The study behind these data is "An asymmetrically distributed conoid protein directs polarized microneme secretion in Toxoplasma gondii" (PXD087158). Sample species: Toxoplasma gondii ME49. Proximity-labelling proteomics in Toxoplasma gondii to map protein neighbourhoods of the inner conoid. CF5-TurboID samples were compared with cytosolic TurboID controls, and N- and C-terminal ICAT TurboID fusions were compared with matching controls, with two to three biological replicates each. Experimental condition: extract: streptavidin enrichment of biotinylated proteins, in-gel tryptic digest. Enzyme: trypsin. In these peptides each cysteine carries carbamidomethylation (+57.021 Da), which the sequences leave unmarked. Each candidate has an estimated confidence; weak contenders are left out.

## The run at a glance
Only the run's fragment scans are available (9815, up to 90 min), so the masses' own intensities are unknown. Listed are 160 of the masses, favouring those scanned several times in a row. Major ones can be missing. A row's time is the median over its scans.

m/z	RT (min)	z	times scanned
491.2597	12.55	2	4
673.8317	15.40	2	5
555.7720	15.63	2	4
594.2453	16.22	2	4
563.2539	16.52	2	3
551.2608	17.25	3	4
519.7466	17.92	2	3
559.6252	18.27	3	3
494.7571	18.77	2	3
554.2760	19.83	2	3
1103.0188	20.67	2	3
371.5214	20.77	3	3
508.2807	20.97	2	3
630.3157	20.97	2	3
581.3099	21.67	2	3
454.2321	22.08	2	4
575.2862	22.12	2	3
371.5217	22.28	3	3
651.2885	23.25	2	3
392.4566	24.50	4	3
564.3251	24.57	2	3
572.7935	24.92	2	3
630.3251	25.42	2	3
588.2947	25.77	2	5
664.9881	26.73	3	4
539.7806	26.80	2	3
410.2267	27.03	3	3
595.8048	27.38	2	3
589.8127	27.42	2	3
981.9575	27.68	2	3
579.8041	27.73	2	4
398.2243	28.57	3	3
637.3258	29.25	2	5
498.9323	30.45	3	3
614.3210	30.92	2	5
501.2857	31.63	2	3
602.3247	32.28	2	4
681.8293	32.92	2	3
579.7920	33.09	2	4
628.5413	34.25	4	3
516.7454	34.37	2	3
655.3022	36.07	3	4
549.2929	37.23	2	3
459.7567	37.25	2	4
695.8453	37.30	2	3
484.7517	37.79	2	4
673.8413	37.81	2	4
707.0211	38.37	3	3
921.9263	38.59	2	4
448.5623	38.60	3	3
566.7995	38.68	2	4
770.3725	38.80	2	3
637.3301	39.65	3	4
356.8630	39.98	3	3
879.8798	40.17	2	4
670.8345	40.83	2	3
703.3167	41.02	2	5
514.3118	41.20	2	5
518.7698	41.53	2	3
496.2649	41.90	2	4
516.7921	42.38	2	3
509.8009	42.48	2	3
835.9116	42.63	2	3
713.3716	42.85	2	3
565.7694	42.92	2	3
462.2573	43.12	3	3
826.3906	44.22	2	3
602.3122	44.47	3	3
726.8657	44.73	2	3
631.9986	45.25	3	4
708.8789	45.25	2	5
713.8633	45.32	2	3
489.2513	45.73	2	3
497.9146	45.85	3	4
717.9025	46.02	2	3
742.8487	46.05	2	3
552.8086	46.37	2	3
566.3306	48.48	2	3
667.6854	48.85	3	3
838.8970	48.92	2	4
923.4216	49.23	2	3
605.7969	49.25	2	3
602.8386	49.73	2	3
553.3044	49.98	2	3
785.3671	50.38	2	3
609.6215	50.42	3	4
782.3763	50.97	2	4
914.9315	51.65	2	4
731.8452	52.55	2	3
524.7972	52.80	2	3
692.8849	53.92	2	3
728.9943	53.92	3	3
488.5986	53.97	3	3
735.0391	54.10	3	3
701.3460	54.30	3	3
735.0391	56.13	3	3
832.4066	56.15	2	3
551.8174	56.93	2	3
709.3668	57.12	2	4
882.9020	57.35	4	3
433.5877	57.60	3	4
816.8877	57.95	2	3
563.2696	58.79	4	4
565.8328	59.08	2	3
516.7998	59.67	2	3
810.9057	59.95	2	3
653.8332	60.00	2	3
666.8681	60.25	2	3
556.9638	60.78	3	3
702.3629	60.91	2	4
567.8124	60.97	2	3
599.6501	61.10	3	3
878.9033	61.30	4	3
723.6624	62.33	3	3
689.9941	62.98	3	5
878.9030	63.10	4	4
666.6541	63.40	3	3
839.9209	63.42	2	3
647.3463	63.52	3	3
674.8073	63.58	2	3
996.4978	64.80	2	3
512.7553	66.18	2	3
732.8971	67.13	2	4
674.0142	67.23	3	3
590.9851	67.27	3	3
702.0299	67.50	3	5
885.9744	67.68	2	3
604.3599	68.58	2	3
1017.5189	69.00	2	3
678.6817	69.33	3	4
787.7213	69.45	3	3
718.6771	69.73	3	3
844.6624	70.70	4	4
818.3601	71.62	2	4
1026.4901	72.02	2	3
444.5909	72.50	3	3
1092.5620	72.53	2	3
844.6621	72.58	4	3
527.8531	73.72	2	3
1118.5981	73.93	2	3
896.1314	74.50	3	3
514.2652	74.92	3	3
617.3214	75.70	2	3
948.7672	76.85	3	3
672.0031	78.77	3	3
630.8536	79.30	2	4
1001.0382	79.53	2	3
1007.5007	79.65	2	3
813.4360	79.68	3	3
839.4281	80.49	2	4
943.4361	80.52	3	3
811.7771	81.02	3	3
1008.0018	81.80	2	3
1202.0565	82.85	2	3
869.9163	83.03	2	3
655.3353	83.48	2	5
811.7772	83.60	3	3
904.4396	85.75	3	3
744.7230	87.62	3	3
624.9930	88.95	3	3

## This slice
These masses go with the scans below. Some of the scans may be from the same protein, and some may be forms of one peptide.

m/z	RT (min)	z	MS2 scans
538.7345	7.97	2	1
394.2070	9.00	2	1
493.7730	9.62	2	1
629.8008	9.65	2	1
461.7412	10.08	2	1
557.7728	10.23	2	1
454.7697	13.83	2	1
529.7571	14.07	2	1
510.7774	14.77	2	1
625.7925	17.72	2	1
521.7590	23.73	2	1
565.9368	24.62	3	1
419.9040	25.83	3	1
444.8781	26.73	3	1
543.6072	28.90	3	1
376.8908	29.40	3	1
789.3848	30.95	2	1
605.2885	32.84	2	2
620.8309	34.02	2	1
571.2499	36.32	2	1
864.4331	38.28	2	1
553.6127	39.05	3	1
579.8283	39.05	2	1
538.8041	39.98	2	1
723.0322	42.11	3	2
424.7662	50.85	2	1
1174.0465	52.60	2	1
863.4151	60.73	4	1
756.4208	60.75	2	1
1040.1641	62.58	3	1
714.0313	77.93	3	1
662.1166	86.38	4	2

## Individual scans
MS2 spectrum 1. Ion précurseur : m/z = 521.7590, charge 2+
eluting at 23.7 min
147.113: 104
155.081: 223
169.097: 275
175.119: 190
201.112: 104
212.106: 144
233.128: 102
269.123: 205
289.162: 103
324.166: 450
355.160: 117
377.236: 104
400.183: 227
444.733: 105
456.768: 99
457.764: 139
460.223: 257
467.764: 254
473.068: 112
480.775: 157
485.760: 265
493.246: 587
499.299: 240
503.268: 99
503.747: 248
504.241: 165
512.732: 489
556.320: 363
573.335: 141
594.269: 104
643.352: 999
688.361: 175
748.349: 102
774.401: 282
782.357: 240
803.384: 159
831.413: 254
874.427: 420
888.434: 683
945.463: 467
Marked peaks:
mz,ion
175.119,y1
289.162,y3
499.299,y5
556.320,y6
643.352,y7
831.413,y9
888.434,y10
493.246,y11(2+)
155.081,b2
269.123,b4
Suggested sequence: GPGGMSGPLGGR (confidence 0.99)

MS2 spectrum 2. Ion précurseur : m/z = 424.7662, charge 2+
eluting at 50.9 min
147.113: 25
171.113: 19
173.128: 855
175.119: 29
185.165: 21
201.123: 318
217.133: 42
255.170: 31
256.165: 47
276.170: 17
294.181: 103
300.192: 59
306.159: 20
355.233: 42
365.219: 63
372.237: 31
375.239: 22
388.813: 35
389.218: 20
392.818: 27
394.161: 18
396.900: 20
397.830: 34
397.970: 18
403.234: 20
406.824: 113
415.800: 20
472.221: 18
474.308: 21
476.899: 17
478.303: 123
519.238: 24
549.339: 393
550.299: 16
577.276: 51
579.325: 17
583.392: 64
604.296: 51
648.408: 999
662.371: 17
Marked peaks:
mz,ion
147.113,y1
294.181,y2
365.219,y3
478.303,y4
549.339,y5
648.408,y6
201.123,b2
300.192,b3
276.170,y2-H2O
173.128,a2
171.113,internal VA
256.165,internal ALA
355.233,internal VALA
403.234,internal ALAF
Suggested sequence: SLVALAFK (confidence 0.99)

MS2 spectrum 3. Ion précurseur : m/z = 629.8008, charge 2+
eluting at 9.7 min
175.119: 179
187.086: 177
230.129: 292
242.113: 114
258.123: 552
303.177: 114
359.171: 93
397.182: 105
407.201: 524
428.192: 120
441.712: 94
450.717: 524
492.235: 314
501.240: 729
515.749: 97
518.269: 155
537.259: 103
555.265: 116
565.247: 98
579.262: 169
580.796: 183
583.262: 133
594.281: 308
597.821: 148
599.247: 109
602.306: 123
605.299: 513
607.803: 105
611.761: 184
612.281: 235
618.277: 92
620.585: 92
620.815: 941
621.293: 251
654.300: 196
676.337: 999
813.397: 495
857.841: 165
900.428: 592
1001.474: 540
Marked peaks:
mz,ion
175.119,y1
303.177,y2
518.269,y4
605.299,y5
676.337,y6
813.397,y7
407.201,y7(2+)
900.428,y8
450.717,y8(2+)
1001.474,y9
501.240,y9(2+)
594.281,y10(2+)
258.123,b2
359.171,b3
583.262,b5
654.300,b6
441.712,y8-H2O(2+)
492.235,y9-H2O(2+)
428.192,b4-H2O
565.247,b5-H2O
230.129,a2
555.265,a5
397.182,internal TSHA
Suggested sequence: AWTSHASSQQR (confidence 0.99)

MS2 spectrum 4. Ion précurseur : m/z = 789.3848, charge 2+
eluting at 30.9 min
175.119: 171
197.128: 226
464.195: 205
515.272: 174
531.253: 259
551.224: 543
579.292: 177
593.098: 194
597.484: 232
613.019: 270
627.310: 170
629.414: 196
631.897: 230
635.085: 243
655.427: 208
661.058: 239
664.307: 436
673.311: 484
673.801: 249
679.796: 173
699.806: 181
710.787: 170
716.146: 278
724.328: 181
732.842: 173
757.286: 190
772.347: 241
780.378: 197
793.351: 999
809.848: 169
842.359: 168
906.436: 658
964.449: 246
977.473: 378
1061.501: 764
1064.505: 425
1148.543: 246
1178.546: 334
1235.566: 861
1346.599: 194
Marked peaks:
mz,ion
175.119,y1
464.195,y3
551.224,y4
664.307,y5
793.351,y6
906.436,y7
977.473,y8
1064.505,y9
1178.546,y10
1235.566,y11
732.842,y13(2+)
1346.599,y12-NH3
673.311,y12-H2O(2+)
673.801,y12-NH3(2+)
724.328,y13-NH3(2+)
197.128,b2-H2O
780.378,prec-H2O(2+)
Suggested sequence: LTQGNSAIELSCER (confidence 0.99)

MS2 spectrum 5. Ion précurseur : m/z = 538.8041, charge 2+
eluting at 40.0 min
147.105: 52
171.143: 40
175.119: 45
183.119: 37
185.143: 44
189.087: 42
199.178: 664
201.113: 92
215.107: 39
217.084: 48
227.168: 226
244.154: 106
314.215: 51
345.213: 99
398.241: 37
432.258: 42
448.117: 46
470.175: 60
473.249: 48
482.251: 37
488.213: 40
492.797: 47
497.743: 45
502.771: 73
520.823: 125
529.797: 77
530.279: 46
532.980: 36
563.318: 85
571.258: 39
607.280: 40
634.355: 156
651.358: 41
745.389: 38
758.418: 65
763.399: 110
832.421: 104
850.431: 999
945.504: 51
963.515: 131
Marked peaks:
mz,ion
345.213,y3
563.318,y5
634.355,y6
763.399,y7
850.431,y8
963.515,y9
398.241,y4-H2O
745.389,y7-H2O
832.421,y8-H2O
945.504,y9-H2O
199.178,a2
529.797,prec-H2O(2+)
189.087,internal SE-CO
217.084,internal SE
Suggested sequence: LLSEAFATPK (confidence 0.99)

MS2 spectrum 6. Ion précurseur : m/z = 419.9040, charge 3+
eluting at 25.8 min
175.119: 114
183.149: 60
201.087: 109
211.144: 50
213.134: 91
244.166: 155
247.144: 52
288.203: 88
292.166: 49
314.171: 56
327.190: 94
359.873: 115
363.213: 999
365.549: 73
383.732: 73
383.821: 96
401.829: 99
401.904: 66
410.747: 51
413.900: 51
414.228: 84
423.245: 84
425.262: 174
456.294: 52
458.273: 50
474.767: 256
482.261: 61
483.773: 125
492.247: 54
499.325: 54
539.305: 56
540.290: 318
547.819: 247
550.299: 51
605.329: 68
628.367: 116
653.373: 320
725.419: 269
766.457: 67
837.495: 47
Marked peaks:
mz,ion
175.119,y1
288.203,y2
425.262,y3
213.134,y3(2+)
540.290,y4
653.373,y5
327.190,y5(2+)
766.457,y6
383.732,y6(2+)
837.495,y7
483.773,y8(2+)
547.819,y9(2+)
365.549,y9(3+)
292.166,b2
492.247,b4
605.329,b5
474.767,y8-H2O(2+)
539.305,y9-NH3(2+)
413.900,prec-H2O(3+)
414.228,prec-NH3(3+)
201.087,internal EA
314.171,internal EAI
Suggested sequence: YKEAILDHIR (confidence 0.99)

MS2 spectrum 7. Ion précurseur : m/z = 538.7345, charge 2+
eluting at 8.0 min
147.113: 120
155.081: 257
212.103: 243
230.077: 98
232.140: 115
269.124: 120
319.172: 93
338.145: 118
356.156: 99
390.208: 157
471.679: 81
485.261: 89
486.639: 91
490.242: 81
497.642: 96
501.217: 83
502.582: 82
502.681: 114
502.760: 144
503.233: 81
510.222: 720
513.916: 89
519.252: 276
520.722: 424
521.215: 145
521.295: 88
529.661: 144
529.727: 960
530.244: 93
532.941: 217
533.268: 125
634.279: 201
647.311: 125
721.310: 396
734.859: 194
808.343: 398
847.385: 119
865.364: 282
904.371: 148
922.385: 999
Marked peaks:
mz,ion
232.140,y2
319.172,y3
390.208,y4
519.252,y5
634.279,y6
721.310,y7
808.343,y8
865.364,y9
922.385,y10
510.222,y11(2+)
155.081,b2
212.103,b3
269.124,b4
356.156,b5
904.371,y10-H2O
501.217,y11-H2O(2+)
338.145,b5-H2O
529.727,prec-H2O(2+)
Suggested sequence: GPGGSSDEASGR (confidence 0.99)

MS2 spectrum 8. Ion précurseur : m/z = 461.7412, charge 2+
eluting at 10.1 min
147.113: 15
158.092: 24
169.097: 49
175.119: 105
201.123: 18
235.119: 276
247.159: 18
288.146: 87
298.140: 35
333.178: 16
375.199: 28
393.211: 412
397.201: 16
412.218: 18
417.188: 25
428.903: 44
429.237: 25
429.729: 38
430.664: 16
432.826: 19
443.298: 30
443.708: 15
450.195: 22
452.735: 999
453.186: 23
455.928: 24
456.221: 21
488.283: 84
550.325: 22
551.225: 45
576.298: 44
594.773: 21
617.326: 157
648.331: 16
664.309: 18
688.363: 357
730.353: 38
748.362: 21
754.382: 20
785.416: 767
Marked peaks:
mz,ion
175.119,y1
375.199,y3
488.283,y4
617.326,y5
688.363,y6
785.416,y7
393.211,y7(2+)
235.119,b2
748.362,b7
158.092,y1-NH3
288.146,b3-H2O
417.188,b4-H2O
730.353,b7-H2O
452.735,prec-H2O(2+)
169.097,internal PA
298.140,internal PAE
Suggested sequence: HPAELAER (confidence 0.99)

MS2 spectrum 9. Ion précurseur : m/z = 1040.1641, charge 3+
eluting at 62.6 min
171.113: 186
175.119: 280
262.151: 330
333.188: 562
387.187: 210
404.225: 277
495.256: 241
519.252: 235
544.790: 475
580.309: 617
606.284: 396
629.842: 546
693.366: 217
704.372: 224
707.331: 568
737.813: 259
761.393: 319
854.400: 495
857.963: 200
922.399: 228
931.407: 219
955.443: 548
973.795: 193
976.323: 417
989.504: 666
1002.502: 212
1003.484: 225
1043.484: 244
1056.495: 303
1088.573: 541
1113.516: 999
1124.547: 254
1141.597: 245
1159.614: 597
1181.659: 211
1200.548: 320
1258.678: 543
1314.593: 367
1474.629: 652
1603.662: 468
Marked peaks:
mz,ion
175.119,y1
262.151,y2
333.188,y3
404.225,y4
519.252,y5
606.284,y6
707.331,y7
854.400,y8
955.443,y9
1056.495,y10
1113.516,y11
1200.548,y12
1314.593,y13
1474.629,y14
737.813,y14(2+)
1603.662,y15
704.372,b7
761.393,b8
989.504,b10
495.256,b10(2+)
1088.573,b11
544.790,b11(2+)
1159.614,b12
580.309,b12(2+)
1258.678,b13
629.842,b13(2+)
1003.484,b20(2+)
922.399,y18-NH3(2+)
1141.597,b12-H2O
171.113,internal AV
387.187,internal SGLE
Suggested sequence: EVPHAVAGDIVAVSGLECNSGTTFTSDAASR (confidence 0.99)

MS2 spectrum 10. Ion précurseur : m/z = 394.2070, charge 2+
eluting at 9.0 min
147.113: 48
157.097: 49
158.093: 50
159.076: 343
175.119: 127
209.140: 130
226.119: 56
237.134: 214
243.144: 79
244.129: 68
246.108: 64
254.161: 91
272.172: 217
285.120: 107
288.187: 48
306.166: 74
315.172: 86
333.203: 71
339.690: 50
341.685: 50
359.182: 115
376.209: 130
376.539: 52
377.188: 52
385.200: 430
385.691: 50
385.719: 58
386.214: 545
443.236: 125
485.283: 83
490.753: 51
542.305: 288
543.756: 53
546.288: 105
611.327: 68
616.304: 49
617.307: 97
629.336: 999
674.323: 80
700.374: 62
Marked peaks:
mz,ion
175.119,y1
272.172,y2
386.214,y4
485.283,y5
243.144,y5(2+)
542.305,y6
629.336,y7
315.172,y7(2+)
700.374,y8
159.076,b2
246.108,b3
158.093,y1-NH3
254.161,y2-H2O
611.327,y7-H2O
306.166,y7-H2O(2+)
341.685,y8-H2O(2+)
285.120,b4-H2O
385.200,prec-H2O(2+)
385.691,prec-NH3(2+)
157.097,internal GV
226.119,internal SGV-H2O
244.129,internal SGV
Suggested sequence: SASGVGGPR (confidence 0.99)

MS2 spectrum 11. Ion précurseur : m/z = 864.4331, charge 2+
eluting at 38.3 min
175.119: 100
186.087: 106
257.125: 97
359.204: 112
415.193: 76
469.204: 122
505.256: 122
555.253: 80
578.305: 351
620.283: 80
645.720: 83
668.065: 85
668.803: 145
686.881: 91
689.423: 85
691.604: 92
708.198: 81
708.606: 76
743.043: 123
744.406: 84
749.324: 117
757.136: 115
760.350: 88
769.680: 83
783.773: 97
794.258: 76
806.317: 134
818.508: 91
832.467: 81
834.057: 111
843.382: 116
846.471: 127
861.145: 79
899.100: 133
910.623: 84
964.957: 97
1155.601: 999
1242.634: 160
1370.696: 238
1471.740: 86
Marked peaks:
mz,ion
175.119,y1
359.204,y3
846.471,y8
1155.601,y11
578.305,y11(2+)
1242.634,y12
1370.696,y14
1471.740,y15
186.087,b2
257.125,b3
415.193,b5
469.204,b6-NH3
555.253,b7-H2O
Suggested sequence: ANATGASPPDSLSLSPSR (confidence 0.99)

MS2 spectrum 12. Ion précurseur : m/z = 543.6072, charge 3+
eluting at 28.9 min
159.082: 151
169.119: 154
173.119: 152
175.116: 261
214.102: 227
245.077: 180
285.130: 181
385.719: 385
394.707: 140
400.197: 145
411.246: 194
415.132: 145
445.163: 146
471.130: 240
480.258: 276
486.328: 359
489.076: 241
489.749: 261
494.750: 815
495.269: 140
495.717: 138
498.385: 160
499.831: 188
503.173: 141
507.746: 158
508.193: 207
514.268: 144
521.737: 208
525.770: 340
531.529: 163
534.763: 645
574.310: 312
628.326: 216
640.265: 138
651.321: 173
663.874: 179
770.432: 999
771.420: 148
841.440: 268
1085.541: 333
Marked peaks:
mz,ion
411.246,y3
574.310,y4
770.432,y6
385.719,y6(2+)
1085.541,y9
628.326,y11(2+)
534.763,y9-NH3(2+)
400.197,internal YVH
Suggested sequence: GSSAAAVDEAPVYVHR (confidence 0.90)

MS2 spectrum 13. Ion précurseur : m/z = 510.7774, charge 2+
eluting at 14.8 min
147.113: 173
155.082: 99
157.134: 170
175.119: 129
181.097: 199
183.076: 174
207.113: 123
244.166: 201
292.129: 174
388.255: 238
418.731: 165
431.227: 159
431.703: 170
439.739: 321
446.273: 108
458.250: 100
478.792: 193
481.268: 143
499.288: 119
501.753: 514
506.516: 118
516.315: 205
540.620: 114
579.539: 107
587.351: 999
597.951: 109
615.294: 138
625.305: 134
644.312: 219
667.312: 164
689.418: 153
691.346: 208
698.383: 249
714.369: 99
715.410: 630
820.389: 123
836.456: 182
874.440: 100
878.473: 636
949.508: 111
Marked peaks:
mz,ion
147.113,y1
388.255,y3
516.315,y4
587.351,y5
715.410,y6
878.473,y7
439.739,y7(2+)
949.508,y8
874.440,b8
499.288,y4-NH3
698.383,y6-NH3
431.227,y7-NH3(2+)
615.294,b6-H2O
292.129,internal YQ
Suggested sequence: AAYQAQLQK (confidence 0.99)

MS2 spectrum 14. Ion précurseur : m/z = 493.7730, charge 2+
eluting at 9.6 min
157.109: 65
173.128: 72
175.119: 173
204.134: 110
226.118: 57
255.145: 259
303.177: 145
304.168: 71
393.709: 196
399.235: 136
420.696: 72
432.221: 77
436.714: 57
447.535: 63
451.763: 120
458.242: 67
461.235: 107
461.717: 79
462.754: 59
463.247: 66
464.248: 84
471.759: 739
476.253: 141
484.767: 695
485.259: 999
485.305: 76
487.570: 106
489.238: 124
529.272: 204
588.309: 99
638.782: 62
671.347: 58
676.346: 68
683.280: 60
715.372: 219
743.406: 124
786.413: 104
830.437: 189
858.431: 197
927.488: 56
Marked peaks:
mz,ion
175.119,y1
588.309,y6
830.437,y8
399.235,b3
715.372,b7
157.109,y1-H2O
255.145,y2-NH3
484.767,prec-H2O(2+)
485.259,prec-NH3(2+)
Suggested sequence: RIEGTGTPR (confidence 0.99)

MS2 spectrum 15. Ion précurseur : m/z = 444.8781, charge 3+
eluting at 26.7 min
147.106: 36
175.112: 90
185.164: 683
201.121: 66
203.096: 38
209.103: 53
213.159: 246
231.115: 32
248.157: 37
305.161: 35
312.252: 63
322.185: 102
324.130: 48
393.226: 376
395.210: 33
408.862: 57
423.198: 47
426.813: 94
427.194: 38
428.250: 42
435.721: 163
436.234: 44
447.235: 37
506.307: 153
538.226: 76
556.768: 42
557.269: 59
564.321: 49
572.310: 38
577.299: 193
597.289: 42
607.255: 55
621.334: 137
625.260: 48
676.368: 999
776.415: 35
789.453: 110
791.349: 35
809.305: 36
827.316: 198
Marked peaks:
mz,ion
322.185,y2
393.226,y3
506.307,y4
621.334,y5
209.103,b2
324.130,b3
423.198,b4
538.226,b5
625.260,b6
827.316,b8
305.161,y2-NH3
203.096,b4-H2O(2+)
809.305,b8-H2O
Suggested sequence: AHDVDSSDIAFR (confidence 0.99)

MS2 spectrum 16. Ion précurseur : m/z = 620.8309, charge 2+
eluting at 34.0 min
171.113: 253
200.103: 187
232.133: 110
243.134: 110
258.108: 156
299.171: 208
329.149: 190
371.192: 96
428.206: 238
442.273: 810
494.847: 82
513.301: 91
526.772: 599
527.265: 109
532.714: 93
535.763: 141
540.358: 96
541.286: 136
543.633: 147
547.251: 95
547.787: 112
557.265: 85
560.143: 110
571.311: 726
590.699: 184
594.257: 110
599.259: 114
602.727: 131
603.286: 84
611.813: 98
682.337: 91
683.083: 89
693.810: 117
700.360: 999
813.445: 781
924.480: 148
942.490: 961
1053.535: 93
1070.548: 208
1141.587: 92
Marked peaks:
mz,ion
442.273,y4
571.311,y5
700.360,y6
813.445,y7
942.490,y8
1070.548,y9
1141.587,y10
171.113,b2
299.171,b3
428.206,b4
924.480,y8-H2O
1053.535,y9-NH3
526.772,y9-H2O(2+)
527.265,y9-NH3(2+)
611.813,prec-H2O(2+)
200.103,internal AQ
243.134,internal EL
258.108,internal QE
371.192,internal QEL
Suggested sequence: VAQELEEPLGR (confidence 0.99)

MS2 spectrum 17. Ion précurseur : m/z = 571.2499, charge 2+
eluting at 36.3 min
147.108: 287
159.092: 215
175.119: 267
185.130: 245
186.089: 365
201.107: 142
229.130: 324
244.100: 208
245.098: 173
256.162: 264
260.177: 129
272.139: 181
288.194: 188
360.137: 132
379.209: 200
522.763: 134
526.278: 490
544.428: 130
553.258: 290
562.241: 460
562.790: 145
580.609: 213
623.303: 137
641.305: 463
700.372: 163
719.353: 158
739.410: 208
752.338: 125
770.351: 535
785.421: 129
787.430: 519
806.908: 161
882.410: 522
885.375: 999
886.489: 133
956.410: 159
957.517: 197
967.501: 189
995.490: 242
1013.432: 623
Marked peaks:
mz,ion
175.119,y1
379.209,y3
526.278,y4
641.305,y5
770.351,y6
885.375,y7
956.410,y8
1013.432,y9
186.089,b3
752.338,y6-H2O
562.241,prec-H2O(2+)
Suggested sequence: GAGADEDFGFR (confidence 0.99)

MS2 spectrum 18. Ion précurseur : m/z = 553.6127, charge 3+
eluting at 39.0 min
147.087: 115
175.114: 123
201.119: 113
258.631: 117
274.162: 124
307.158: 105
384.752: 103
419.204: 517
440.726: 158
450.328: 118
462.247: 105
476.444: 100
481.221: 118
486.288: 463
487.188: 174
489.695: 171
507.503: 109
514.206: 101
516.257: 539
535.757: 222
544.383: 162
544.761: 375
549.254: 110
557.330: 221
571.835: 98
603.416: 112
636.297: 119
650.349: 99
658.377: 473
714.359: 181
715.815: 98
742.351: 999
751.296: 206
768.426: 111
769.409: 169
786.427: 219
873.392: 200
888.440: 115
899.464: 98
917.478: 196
Marked peaks:
mz,ion
486.288,y4
557.330,y5
658.377,y6
786.427,y7
917.478,y8
419.204,b3
516.257,b4
258.631,b4(2+)
307.158,b5(2+)
742.351,b6
873.392,b7
768.426,y7-H2O
769.409,y7-NH3
899.464,y8-H2O
714.359,a6
Suggested sequence: RFDPPEMQTAPLEK (confidence 0.99)

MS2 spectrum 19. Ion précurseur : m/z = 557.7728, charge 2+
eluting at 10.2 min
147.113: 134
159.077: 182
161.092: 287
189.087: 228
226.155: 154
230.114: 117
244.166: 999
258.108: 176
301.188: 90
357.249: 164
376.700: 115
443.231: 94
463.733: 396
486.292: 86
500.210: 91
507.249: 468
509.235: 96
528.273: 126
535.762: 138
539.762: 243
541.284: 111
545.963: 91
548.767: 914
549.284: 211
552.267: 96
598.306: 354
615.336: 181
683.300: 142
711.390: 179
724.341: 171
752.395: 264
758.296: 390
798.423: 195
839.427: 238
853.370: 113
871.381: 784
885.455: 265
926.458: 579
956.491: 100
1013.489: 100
Marked peaks:
mz,ion
147.113,y1
244.166,y2
357.249,y3
486.292,y4
615.336,y5
752.395,y6
376.700,y6(2+)
839.427,y7
926.458,y8
463.733,y8(2+)
1013.489,y9
507.249,y9(2+)
189.087,b2
500.210,b5
758.296,b7
871.381,b8
226.155,y2-H2O
598.306,y5-NH3
258.108,b3-H2O
853.370,b8-H2O
161.092,a2
548.767,prec-H2O(2+)
509.235,internal HEEL
Suggested sequence: TSSSHEELPK (confidence 0.99)

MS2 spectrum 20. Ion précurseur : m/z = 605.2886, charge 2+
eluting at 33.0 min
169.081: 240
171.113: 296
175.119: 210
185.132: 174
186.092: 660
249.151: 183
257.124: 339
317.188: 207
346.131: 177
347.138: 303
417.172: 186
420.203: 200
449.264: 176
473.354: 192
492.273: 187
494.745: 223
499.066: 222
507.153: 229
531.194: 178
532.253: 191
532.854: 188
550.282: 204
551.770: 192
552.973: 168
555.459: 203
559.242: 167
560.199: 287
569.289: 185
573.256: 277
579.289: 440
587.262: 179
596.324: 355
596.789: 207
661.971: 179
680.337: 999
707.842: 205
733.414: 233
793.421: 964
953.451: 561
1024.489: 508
Marked peaks:
mz,ion
175.119,y1
579.289,y5
680.337,y6
793.421,y7
953.451,y8
1024.489,y9
257.124,b3
Suggested sequence: ANACLTFDAAR (confidence 0.99)

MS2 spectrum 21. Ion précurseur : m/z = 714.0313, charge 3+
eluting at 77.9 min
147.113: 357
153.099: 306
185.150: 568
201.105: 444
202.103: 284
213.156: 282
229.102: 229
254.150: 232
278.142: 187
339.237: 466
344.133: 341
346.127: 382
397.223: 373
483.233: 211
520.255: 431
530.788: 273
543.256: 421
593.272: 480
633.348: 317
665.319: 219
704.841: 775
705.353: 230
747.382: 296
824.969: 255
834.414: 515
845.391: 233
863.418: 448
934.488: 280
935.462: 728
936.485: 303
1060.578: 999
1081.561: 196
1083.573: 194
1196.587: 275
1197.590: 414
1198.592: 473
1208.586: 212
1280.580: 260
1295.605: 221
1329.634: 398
Marked peaks:
mz,ion
147.113,y1
520.255,y5
747.382,y7
834.414,y8
935.462,y9
1208.586,y11
1295.605,y12
863.418,y16(2+)
Suggested sequence: VLTTPGYLSCLTSNLGNAMK (confidence 0.99)

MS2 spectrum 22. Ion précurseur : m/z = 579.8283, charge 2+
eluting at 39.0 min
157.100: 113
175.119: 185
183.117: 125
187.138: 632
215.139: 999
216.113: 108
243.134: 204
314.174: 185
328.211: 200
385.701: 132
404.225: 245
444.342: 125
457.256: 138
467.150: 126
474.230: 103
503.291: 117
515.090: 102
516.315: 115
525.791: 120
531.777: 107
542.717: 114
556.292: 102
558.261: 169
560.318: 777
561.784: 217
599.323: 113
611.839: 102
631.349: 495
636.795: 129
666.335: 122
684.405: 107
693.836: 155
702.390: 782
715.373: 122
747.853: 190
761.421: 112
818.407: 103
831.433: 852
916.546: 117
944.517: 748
Marked peaks:
mz,ion
175.119,y1
404.225,y4
503.291,y5
560.318,y6
631.349,y7
702.390,y8
831.433,y9
944.517,y10
215.139,b2
243.134,internal LE
314.174,internal LEA
Suggested sequence: TLLEAAGVTAGR (confidence 0.99)

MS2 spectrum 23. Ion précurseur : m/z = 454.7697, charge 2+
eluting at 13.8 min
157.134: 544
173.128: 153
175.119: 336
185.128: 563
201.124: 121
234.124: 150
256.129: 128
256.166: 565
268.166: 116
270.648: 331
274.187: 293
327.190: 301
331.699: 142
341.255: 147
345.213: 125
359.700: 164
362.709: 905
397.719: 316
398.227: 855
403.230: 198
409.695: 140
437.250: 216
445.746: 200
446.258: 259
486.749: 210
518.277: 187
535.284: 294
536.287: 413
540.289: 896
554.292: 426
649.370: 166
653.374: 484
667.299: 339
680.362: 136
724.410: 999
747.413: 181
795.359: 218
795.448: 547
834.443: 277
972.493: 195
Marked peaks:
mz,ion
175.119,y1
274.187,y2
403.230,y3
540.289,y4
270.648,y4(2+)
653.374,y5
327.190,y5(2+)
724.410,y6
362.709,y6(2+)
795.448,y7
398.227,y7(2+)
185.128,b2
256.166,b3
157.134,a2
446.258,prec-NH3(2+)
Suggested sequence: IAAIHEVR (confidence 0.99)

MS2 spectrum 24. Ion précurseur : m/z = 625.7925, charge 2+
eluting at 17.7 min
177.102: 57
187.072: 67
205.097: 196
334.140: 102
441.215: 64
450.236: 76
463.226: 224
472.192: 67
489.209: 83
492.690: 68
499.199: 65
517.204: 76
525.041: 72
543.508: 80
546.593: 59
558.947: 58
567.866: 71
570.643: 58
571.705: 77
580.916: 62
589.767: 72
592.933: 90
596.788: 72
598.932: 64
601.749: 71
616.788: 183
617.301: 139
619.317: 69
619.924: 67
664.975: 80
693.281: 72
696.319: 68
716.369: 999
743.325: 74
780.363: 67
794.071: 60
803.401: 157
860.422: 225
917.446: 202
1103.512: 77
Marked peaks:
mz,ion
463.226,y5
619.317,y7
716.369,y8
803.401,y9
860.422,y10
917.446,y11
1103.512,y13
205.097,b2
334.140,b3
517.204,b6-H2O
177.102,a2
616.788,prec-H2O(2+)
187.072,internal GE
Suggested sequence: FGEGGSPGVSSGGR (confidence 0.99)

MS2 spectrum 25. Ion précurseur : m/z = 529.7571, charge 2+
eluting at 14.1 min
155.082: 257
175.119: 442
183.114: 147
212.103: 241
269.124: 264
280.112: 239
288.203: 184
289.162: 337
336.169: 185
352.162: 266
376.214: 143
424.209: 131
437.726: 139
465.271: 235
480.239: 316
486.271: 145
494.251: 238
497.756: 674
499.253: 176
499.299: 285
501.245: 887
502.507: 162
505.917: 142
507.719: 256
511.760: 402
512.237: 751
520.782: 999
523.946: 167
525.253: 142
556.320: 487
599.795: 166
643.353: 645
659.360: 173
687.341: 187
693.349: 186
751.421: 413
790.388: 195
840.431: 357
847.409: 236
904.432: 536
Against scan 1, this peptide measures about 16.00 Da heavier. Recurring here: scan 1's b2, b4, y1, y3, y5, y6 and y7. Moved by the same mass, divided by the ion's charge: scan 1's y9 to 847.409, y10 to 904.432, y11(2+) to 501.245.
Marked peaks:
mz,ion
175.119,y1
289.162,y3
499.299,y5
556.320,y6
643.353,y7
790.388,y8
847.409,y9
424.209,y9(2+)
904.432,y10
501.245,y11(2+)
155.082,b2
212.103,b3
269.124,b4
840.431,y10-CH4SO
352.162,b5-CH4SO
497.756,prec-CH4SO(2+)
Suggested sequence: GPGGM[+15.9949]SGPLGGR (confidence 0.99)

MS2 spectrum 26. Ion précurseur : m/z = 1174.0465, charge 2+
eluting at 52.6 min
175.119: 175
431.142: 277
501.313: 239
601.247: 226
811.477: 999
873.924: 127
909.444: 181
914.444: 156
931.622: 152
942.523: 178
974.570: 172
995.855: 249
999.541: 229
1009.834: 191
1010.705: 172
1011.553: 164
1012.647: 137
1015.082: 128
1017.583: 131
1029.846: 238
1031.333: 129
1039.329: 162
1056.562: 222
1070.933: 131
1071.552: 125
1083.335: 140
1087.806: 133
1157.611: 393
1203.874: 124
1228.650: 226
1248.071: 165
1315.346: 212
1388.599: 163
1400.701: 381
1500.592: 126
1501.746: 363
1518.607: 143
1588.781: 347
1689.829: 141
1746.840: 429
Marked peaks:
mz,ion
175.119,y1
501.313,y4
811.477,y7
942.523,y8
999.541,y9
1056.562,y10
1157.611,y11
1228.650,y12
1400.701,y14
1501.746,y15
1588.781,y16
1689.829,y17
1746.840,y18
873.924,y18(2+)
909.444,y19(2+)
431.142,b4
601.247,b6
1518.607,b17-H2O
Suggested sequence: ADEDVAGTSTGDATGGMPNVNLVR (confidence 0.99)

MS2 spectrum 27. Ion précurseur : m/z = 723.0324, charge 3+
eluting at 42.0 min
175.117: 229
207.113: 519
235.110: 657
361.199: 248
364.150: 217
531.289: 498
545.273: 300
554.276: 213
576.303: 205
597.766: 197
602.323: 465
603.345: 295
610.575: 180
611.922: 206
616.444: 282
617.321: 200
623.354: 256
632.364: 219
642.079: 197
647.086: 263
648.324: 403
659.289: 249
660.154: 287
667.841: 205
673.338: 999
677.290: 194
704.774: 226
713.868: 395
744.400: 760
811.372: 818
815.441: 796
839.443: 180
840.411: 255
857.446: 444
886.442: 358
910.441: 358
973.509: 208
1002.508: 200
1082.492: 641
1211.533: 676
Marked peaks:
mz,ion
175.117,y1
531.289,y4
602.323,y5
744.400,y7
815.441,y8
973.509,y10
857.446,b8
554.276,b10(2+)
840.411,y17-NH3(2+)
839.443,b8-H2O
1002.508,b9-H2O
545.273,b10-H2O(2+)
Suggested sequence: FVHSTALTYSSSAAAAAVQER (confidence 0.90)
Probable co-eluting peptide: YAEGDVYTGEWR, 2+, precursor 723.32. Ions: b2 235.110, y2 361.199, b3 364.150, y6 811.372, y7 910.441, y9 1082.492, y10 1211.533

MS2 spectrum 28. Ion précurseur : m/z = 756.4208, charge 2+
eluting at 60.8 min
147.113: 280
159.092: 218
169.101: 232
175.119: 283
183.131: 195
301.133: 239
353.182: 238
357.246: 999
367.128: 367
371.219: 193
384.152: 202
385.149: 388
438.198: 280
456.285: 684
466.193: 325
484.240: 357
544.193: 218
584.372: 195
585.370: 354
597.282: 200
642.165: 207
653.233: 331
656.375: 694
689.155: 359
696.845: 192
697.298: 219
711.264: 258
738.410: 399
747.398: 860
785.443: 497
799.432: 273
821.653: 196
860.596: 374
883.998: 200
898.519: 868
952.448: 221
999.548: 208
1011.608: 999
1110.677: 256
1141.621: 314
Marked peaks:
mz,ion
147.113,y1
357.246,y3
585.370,y5
785.443,y7
898.519,y8
1011.608,y9
1110.677,y10
384.152,b4-H2O
597.282,b6-NH3
Suggested sequence: QGDTVLLEAEVPLK (confidence 0.99)

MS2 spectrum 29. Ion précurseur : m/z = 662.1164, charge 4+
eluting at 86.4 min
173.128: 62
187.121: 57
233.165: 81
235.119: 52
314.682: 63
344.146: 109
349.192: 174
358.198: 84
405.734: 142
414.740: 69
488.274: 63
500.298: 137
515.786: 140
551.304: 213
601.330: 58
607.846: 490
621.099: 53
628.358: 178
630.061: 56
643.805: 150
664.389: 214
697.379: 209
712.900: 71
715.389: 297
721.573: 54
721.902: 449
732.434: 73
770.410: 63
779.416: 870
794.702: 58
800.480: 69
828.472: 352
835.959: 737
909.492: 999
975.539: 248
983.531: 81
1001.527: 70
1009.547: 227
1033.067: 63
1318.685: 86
Marked peaks:
mz,ion
601.330,y5
515.786,y9(2+)
551.304,y10(2+)
607.846,y11(2+)
664.389,y12(2+)
721.902,y13(2+)
779.416,y14(2+)
835.959,y15(2+)
909.492,y16(2+)
1009.547,y18(2+)
500.298,b4
628.358,b5
314.682,b5(2+)
715.389,b6
358.198,b6(2+)
828.472,b7
414.740,b7(2+)
975.539,b8
488.274,b8(2+)
1318.685,b11
712.900,y13-H2O(2+)
770.410,y14-H2O(2+)
697.379,b6-H2O
349.192,b6-H2O(2+)
405.734,b7-H2O(2+)
800.480,a7
344.146,internal LDD
Suggested sequence: RFPVQSLFLDDLLAATTRPESLR (confidence 0.99)

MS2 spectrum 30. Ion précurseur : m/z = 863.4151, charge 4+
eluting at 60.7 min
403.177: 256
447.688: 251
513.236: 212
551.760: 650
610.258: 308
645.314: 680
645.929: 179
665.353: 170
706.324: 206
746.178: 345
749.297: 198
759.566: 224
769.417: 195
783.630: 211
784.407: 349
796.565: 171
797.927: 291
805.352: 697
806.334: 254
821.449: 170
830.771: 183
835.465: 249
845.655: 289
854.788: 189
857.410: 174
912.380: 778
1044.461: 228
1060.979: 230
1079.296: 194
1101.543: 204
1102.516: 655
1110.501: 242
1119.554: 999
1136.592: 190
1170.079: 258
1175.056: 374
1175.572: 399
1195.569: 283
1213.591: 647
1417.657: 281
Marked peaks:
mz,ion
645.314,y6
805.352,y7
403.177,y7(2+)
1102.516,y10
551.760,y10(2+)
1417.657,y13
1119.554,y21(2+)
1170.079,y22(2+)
1213.591,y23(2+)
610.258,b6
912.380,b9
513.236,b10(2+)
447.688,b9-H2O(2+)
1101.543,b22-H2O(2+)
Suggested sequence: HGSEAQSSQLSTPSSLLSHVSVEPSLCGGQMPR (confidence 0.90)

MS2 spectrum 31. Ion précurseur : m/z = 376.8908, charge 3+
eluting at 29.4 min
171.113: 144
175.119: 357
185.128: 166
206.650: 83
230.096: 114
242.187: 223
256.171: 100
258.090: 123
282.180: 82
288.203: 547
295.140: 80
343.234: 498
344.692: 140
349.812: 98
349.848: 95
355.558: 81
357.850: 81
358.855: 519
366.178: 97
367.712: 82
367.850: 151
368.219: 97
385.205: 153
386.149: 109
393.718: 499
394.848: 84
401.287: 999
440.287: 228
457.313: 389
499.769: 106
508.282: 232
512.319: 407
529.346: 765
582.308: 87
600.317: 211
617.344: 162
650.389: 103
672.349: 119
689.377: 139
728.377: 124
Marked peaks:
mz,ion
175.119,y1
288.203,y2
401.287,y3
529.346,y4
689.377,y5
393.718,y6(2+)
242.187,b2
343.234,b3
440.287,b4
600.317,b5
728.377,b6
512.319,y4-NH3
672.349,y5-NH3
385.205,y6-NH3(2+)
582.308,b5-H2O
230.096,internal PC-CO
258.090,internal PC
386.149,internal PCQ
Suggested sequence: KLTPCQLLR (confidence 0.99)

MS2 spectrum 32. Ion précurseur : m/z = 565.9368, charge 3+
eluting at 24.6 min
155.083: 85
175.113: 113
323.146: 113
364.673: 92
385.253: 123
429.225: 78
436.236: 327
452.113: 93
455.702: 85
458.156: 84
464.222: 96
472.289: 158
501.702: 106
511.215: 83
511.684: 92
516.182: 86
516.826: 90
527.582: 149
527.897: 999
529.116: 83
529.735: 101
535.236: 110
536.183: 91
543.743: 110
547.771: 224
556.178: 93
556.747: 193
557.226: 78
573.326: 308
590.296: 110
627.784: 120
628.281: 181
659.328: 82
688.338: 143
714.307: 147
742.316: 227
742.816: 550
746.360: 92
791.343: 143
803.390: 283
Marked peaks:
mz,ion
385.253,y3
472.289,y4
573.326,y5
803.390,y7
323.146,b3
436.236,b4
590.296,b6
659.328,b7-H2O
746.360,b8-H2O
Suggested sequence: NHALPGSSEDDTSPIR (confidence 0.90)

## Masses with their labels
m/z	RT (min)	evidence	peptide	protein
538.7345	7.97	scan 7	GPGGSSDEASGR	Helicase associated domain (Ha2) protein (A0A125YMN8)
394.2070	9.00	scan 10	SASGVGGPR	Helicase associated domain (Ha2) protein (A0A125YMN8)
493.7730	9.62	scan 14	RIEGTGTPR	Helicase associated domain (Ha2) protein (A0A125YMN8)
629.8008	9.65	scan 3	AWTSHASSQQR	Helicase associated domain (Ha2) protein (A0A125YMN8)
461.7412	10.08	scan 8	HPAELAER	Helicase associated domain (Ha2) protein (A0A125YMN8)
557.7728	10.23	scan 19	TSSSHEELPK	ISP2
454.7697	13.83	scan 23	IAAIHEVR	Elongation factor G, mitochondrial (S8GCD1)
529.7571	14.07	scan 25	GPGGM[+15.9949]SGPLGGR	Helicase associated domain (Ha2) protein (A0A125YMN8)
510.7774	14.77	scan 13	AAYQAQLQK	Elongation factor G, mitochondrial (S8GCD1)
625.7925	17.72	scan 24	FGEGGSPGVSSGGR	Uncharacterized protein (S8GF15)
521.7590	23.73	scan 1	GPGGMSGPLGGR	Helicase associated domain (Ha2) protein (A0A125YMN8)
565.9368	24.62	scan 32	NHALPGSSEDDTSPIR	Uncharacterized protein (S8GF15)
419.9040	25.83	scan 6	YKEAILDHIR	Helicase associated domain (Ha2) protein (A0A125YMN8)
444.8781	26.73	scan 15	AHDVDSSDIAFR	Elongation factor G, mitochondrial (S8GCD1)
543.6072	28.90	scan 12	GSSAAAVDEAPVYVHR	Uncharacterized protein (S8GF15)
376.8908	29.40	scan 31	KLTPCQLLR	Helicase associated domain (Ha2) protein (A0A125YMN8)
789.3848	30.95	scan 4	LTQGNSAIELSCER	ISP2
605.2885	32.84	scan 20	ANACLTFDAAR	Helicase associated domain (Ha2) protein (A0A125YMN8)
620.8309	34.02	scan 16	VAQELEEPLGR	Helicase associated domain (Ha2) protein (A0A125YMN8)
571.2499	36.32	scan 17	GAGADEDFGFR	Helicase associated domain (Ha2) protein (A0A125YMN8)
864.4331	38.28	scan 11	ANATGASPPDSLSLSPSR	Uncharacterized protein (S8GF15)
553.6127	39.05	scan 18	RFDPPEMQTAPLEK	Helicase associated domain (Ha2) protein (A0A125YMN8)
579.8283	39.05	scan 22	TLLEAAGVTAGR	Uncharacterized protein (S8GF15)
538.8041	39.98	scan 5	LLSEAFATPK	Helicase associated domain (Ha2) protein (A0A125YMN8)
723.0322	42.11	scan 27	FVHSTALTYSSSAAAAAVQER	Helicase associated domain (Ha2) protein (A0A125YMN8)
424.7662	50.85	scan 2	SLVALAFK	Elongation factor G, mitochondrial (S8GCD1)
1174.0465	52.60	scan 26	ADEDVAGTSTGDATGGMPNVNLVR	Helicase associated domain (Ha2) protein (A0A125YMN8)
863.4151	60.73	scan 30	HGSEAQSSQLSTPSSLLSHVSVEPSLCGGQMPR	Helicase associated domain (Ha2) protein (A0A125YMN8)
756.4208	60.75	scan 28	QGDTVLLEAEVPLK	Elongation factor G, mitochondrial (S8GCD1)
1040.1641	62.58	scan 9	EVPHAVAGDIVAVSGLECNSGTTFTSDAASR	Elongation factor G, mitochondrial (S8GCD1)
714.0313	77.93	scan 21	VLTTPGYLSCLTSNLGNAMK	Helicase associated domain (Ha2) protein (A0A125YMN8)
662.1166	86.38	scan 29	RFPVQSLFLDDLLAATTRPESLR	Helicase associated domain (Ha2) protein (A0A125YMN8)

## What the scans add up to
- Scans 1, 3, 5, 6, 7, 8, 10, 14, 16, 17, 18, 20, 21, 25, 26, 27, 29, 30 and 31: 18 peptides of Helicase associated domain (Ha2) protein (TGME49_318440, A0A125YMN8). These scans cover residues 181-213, 286-295, 363-373, 480-502, 522-545, 695-706, 782-792, 819-832, 884-892, 980-987, 1144-1164, 1288-1298, 1347-1357, 1451-1462, 1679-1688, 1739-1747, 1800-1819 and 1971-1979 of its 2234 residues.
- Scans 2, 9, 13, 15, 23 and 28: 6 peptides of Elongation factor G, mitochondrial (TGME49_260170, S8GCD1). These scans cover residues 186-193, 484-491, 541-571, 754-765, 819-832 and 871-879 of its 883 residues.
- Scans 4 and 19: 2 peptides of IMC sub-compartment protein ISP2 (ISP2, A0A125YYN0). These scans cover residues 28-37 and 69-82 of its 160 residues.
- Scans 11, 12, 22, 24 and 32: 5 peptides of Uncharacterized protein (TGME49_225230, S8GF15). These scans cover residues 61-76, 475-488, 526-559 and 640-651 of its 744 residues.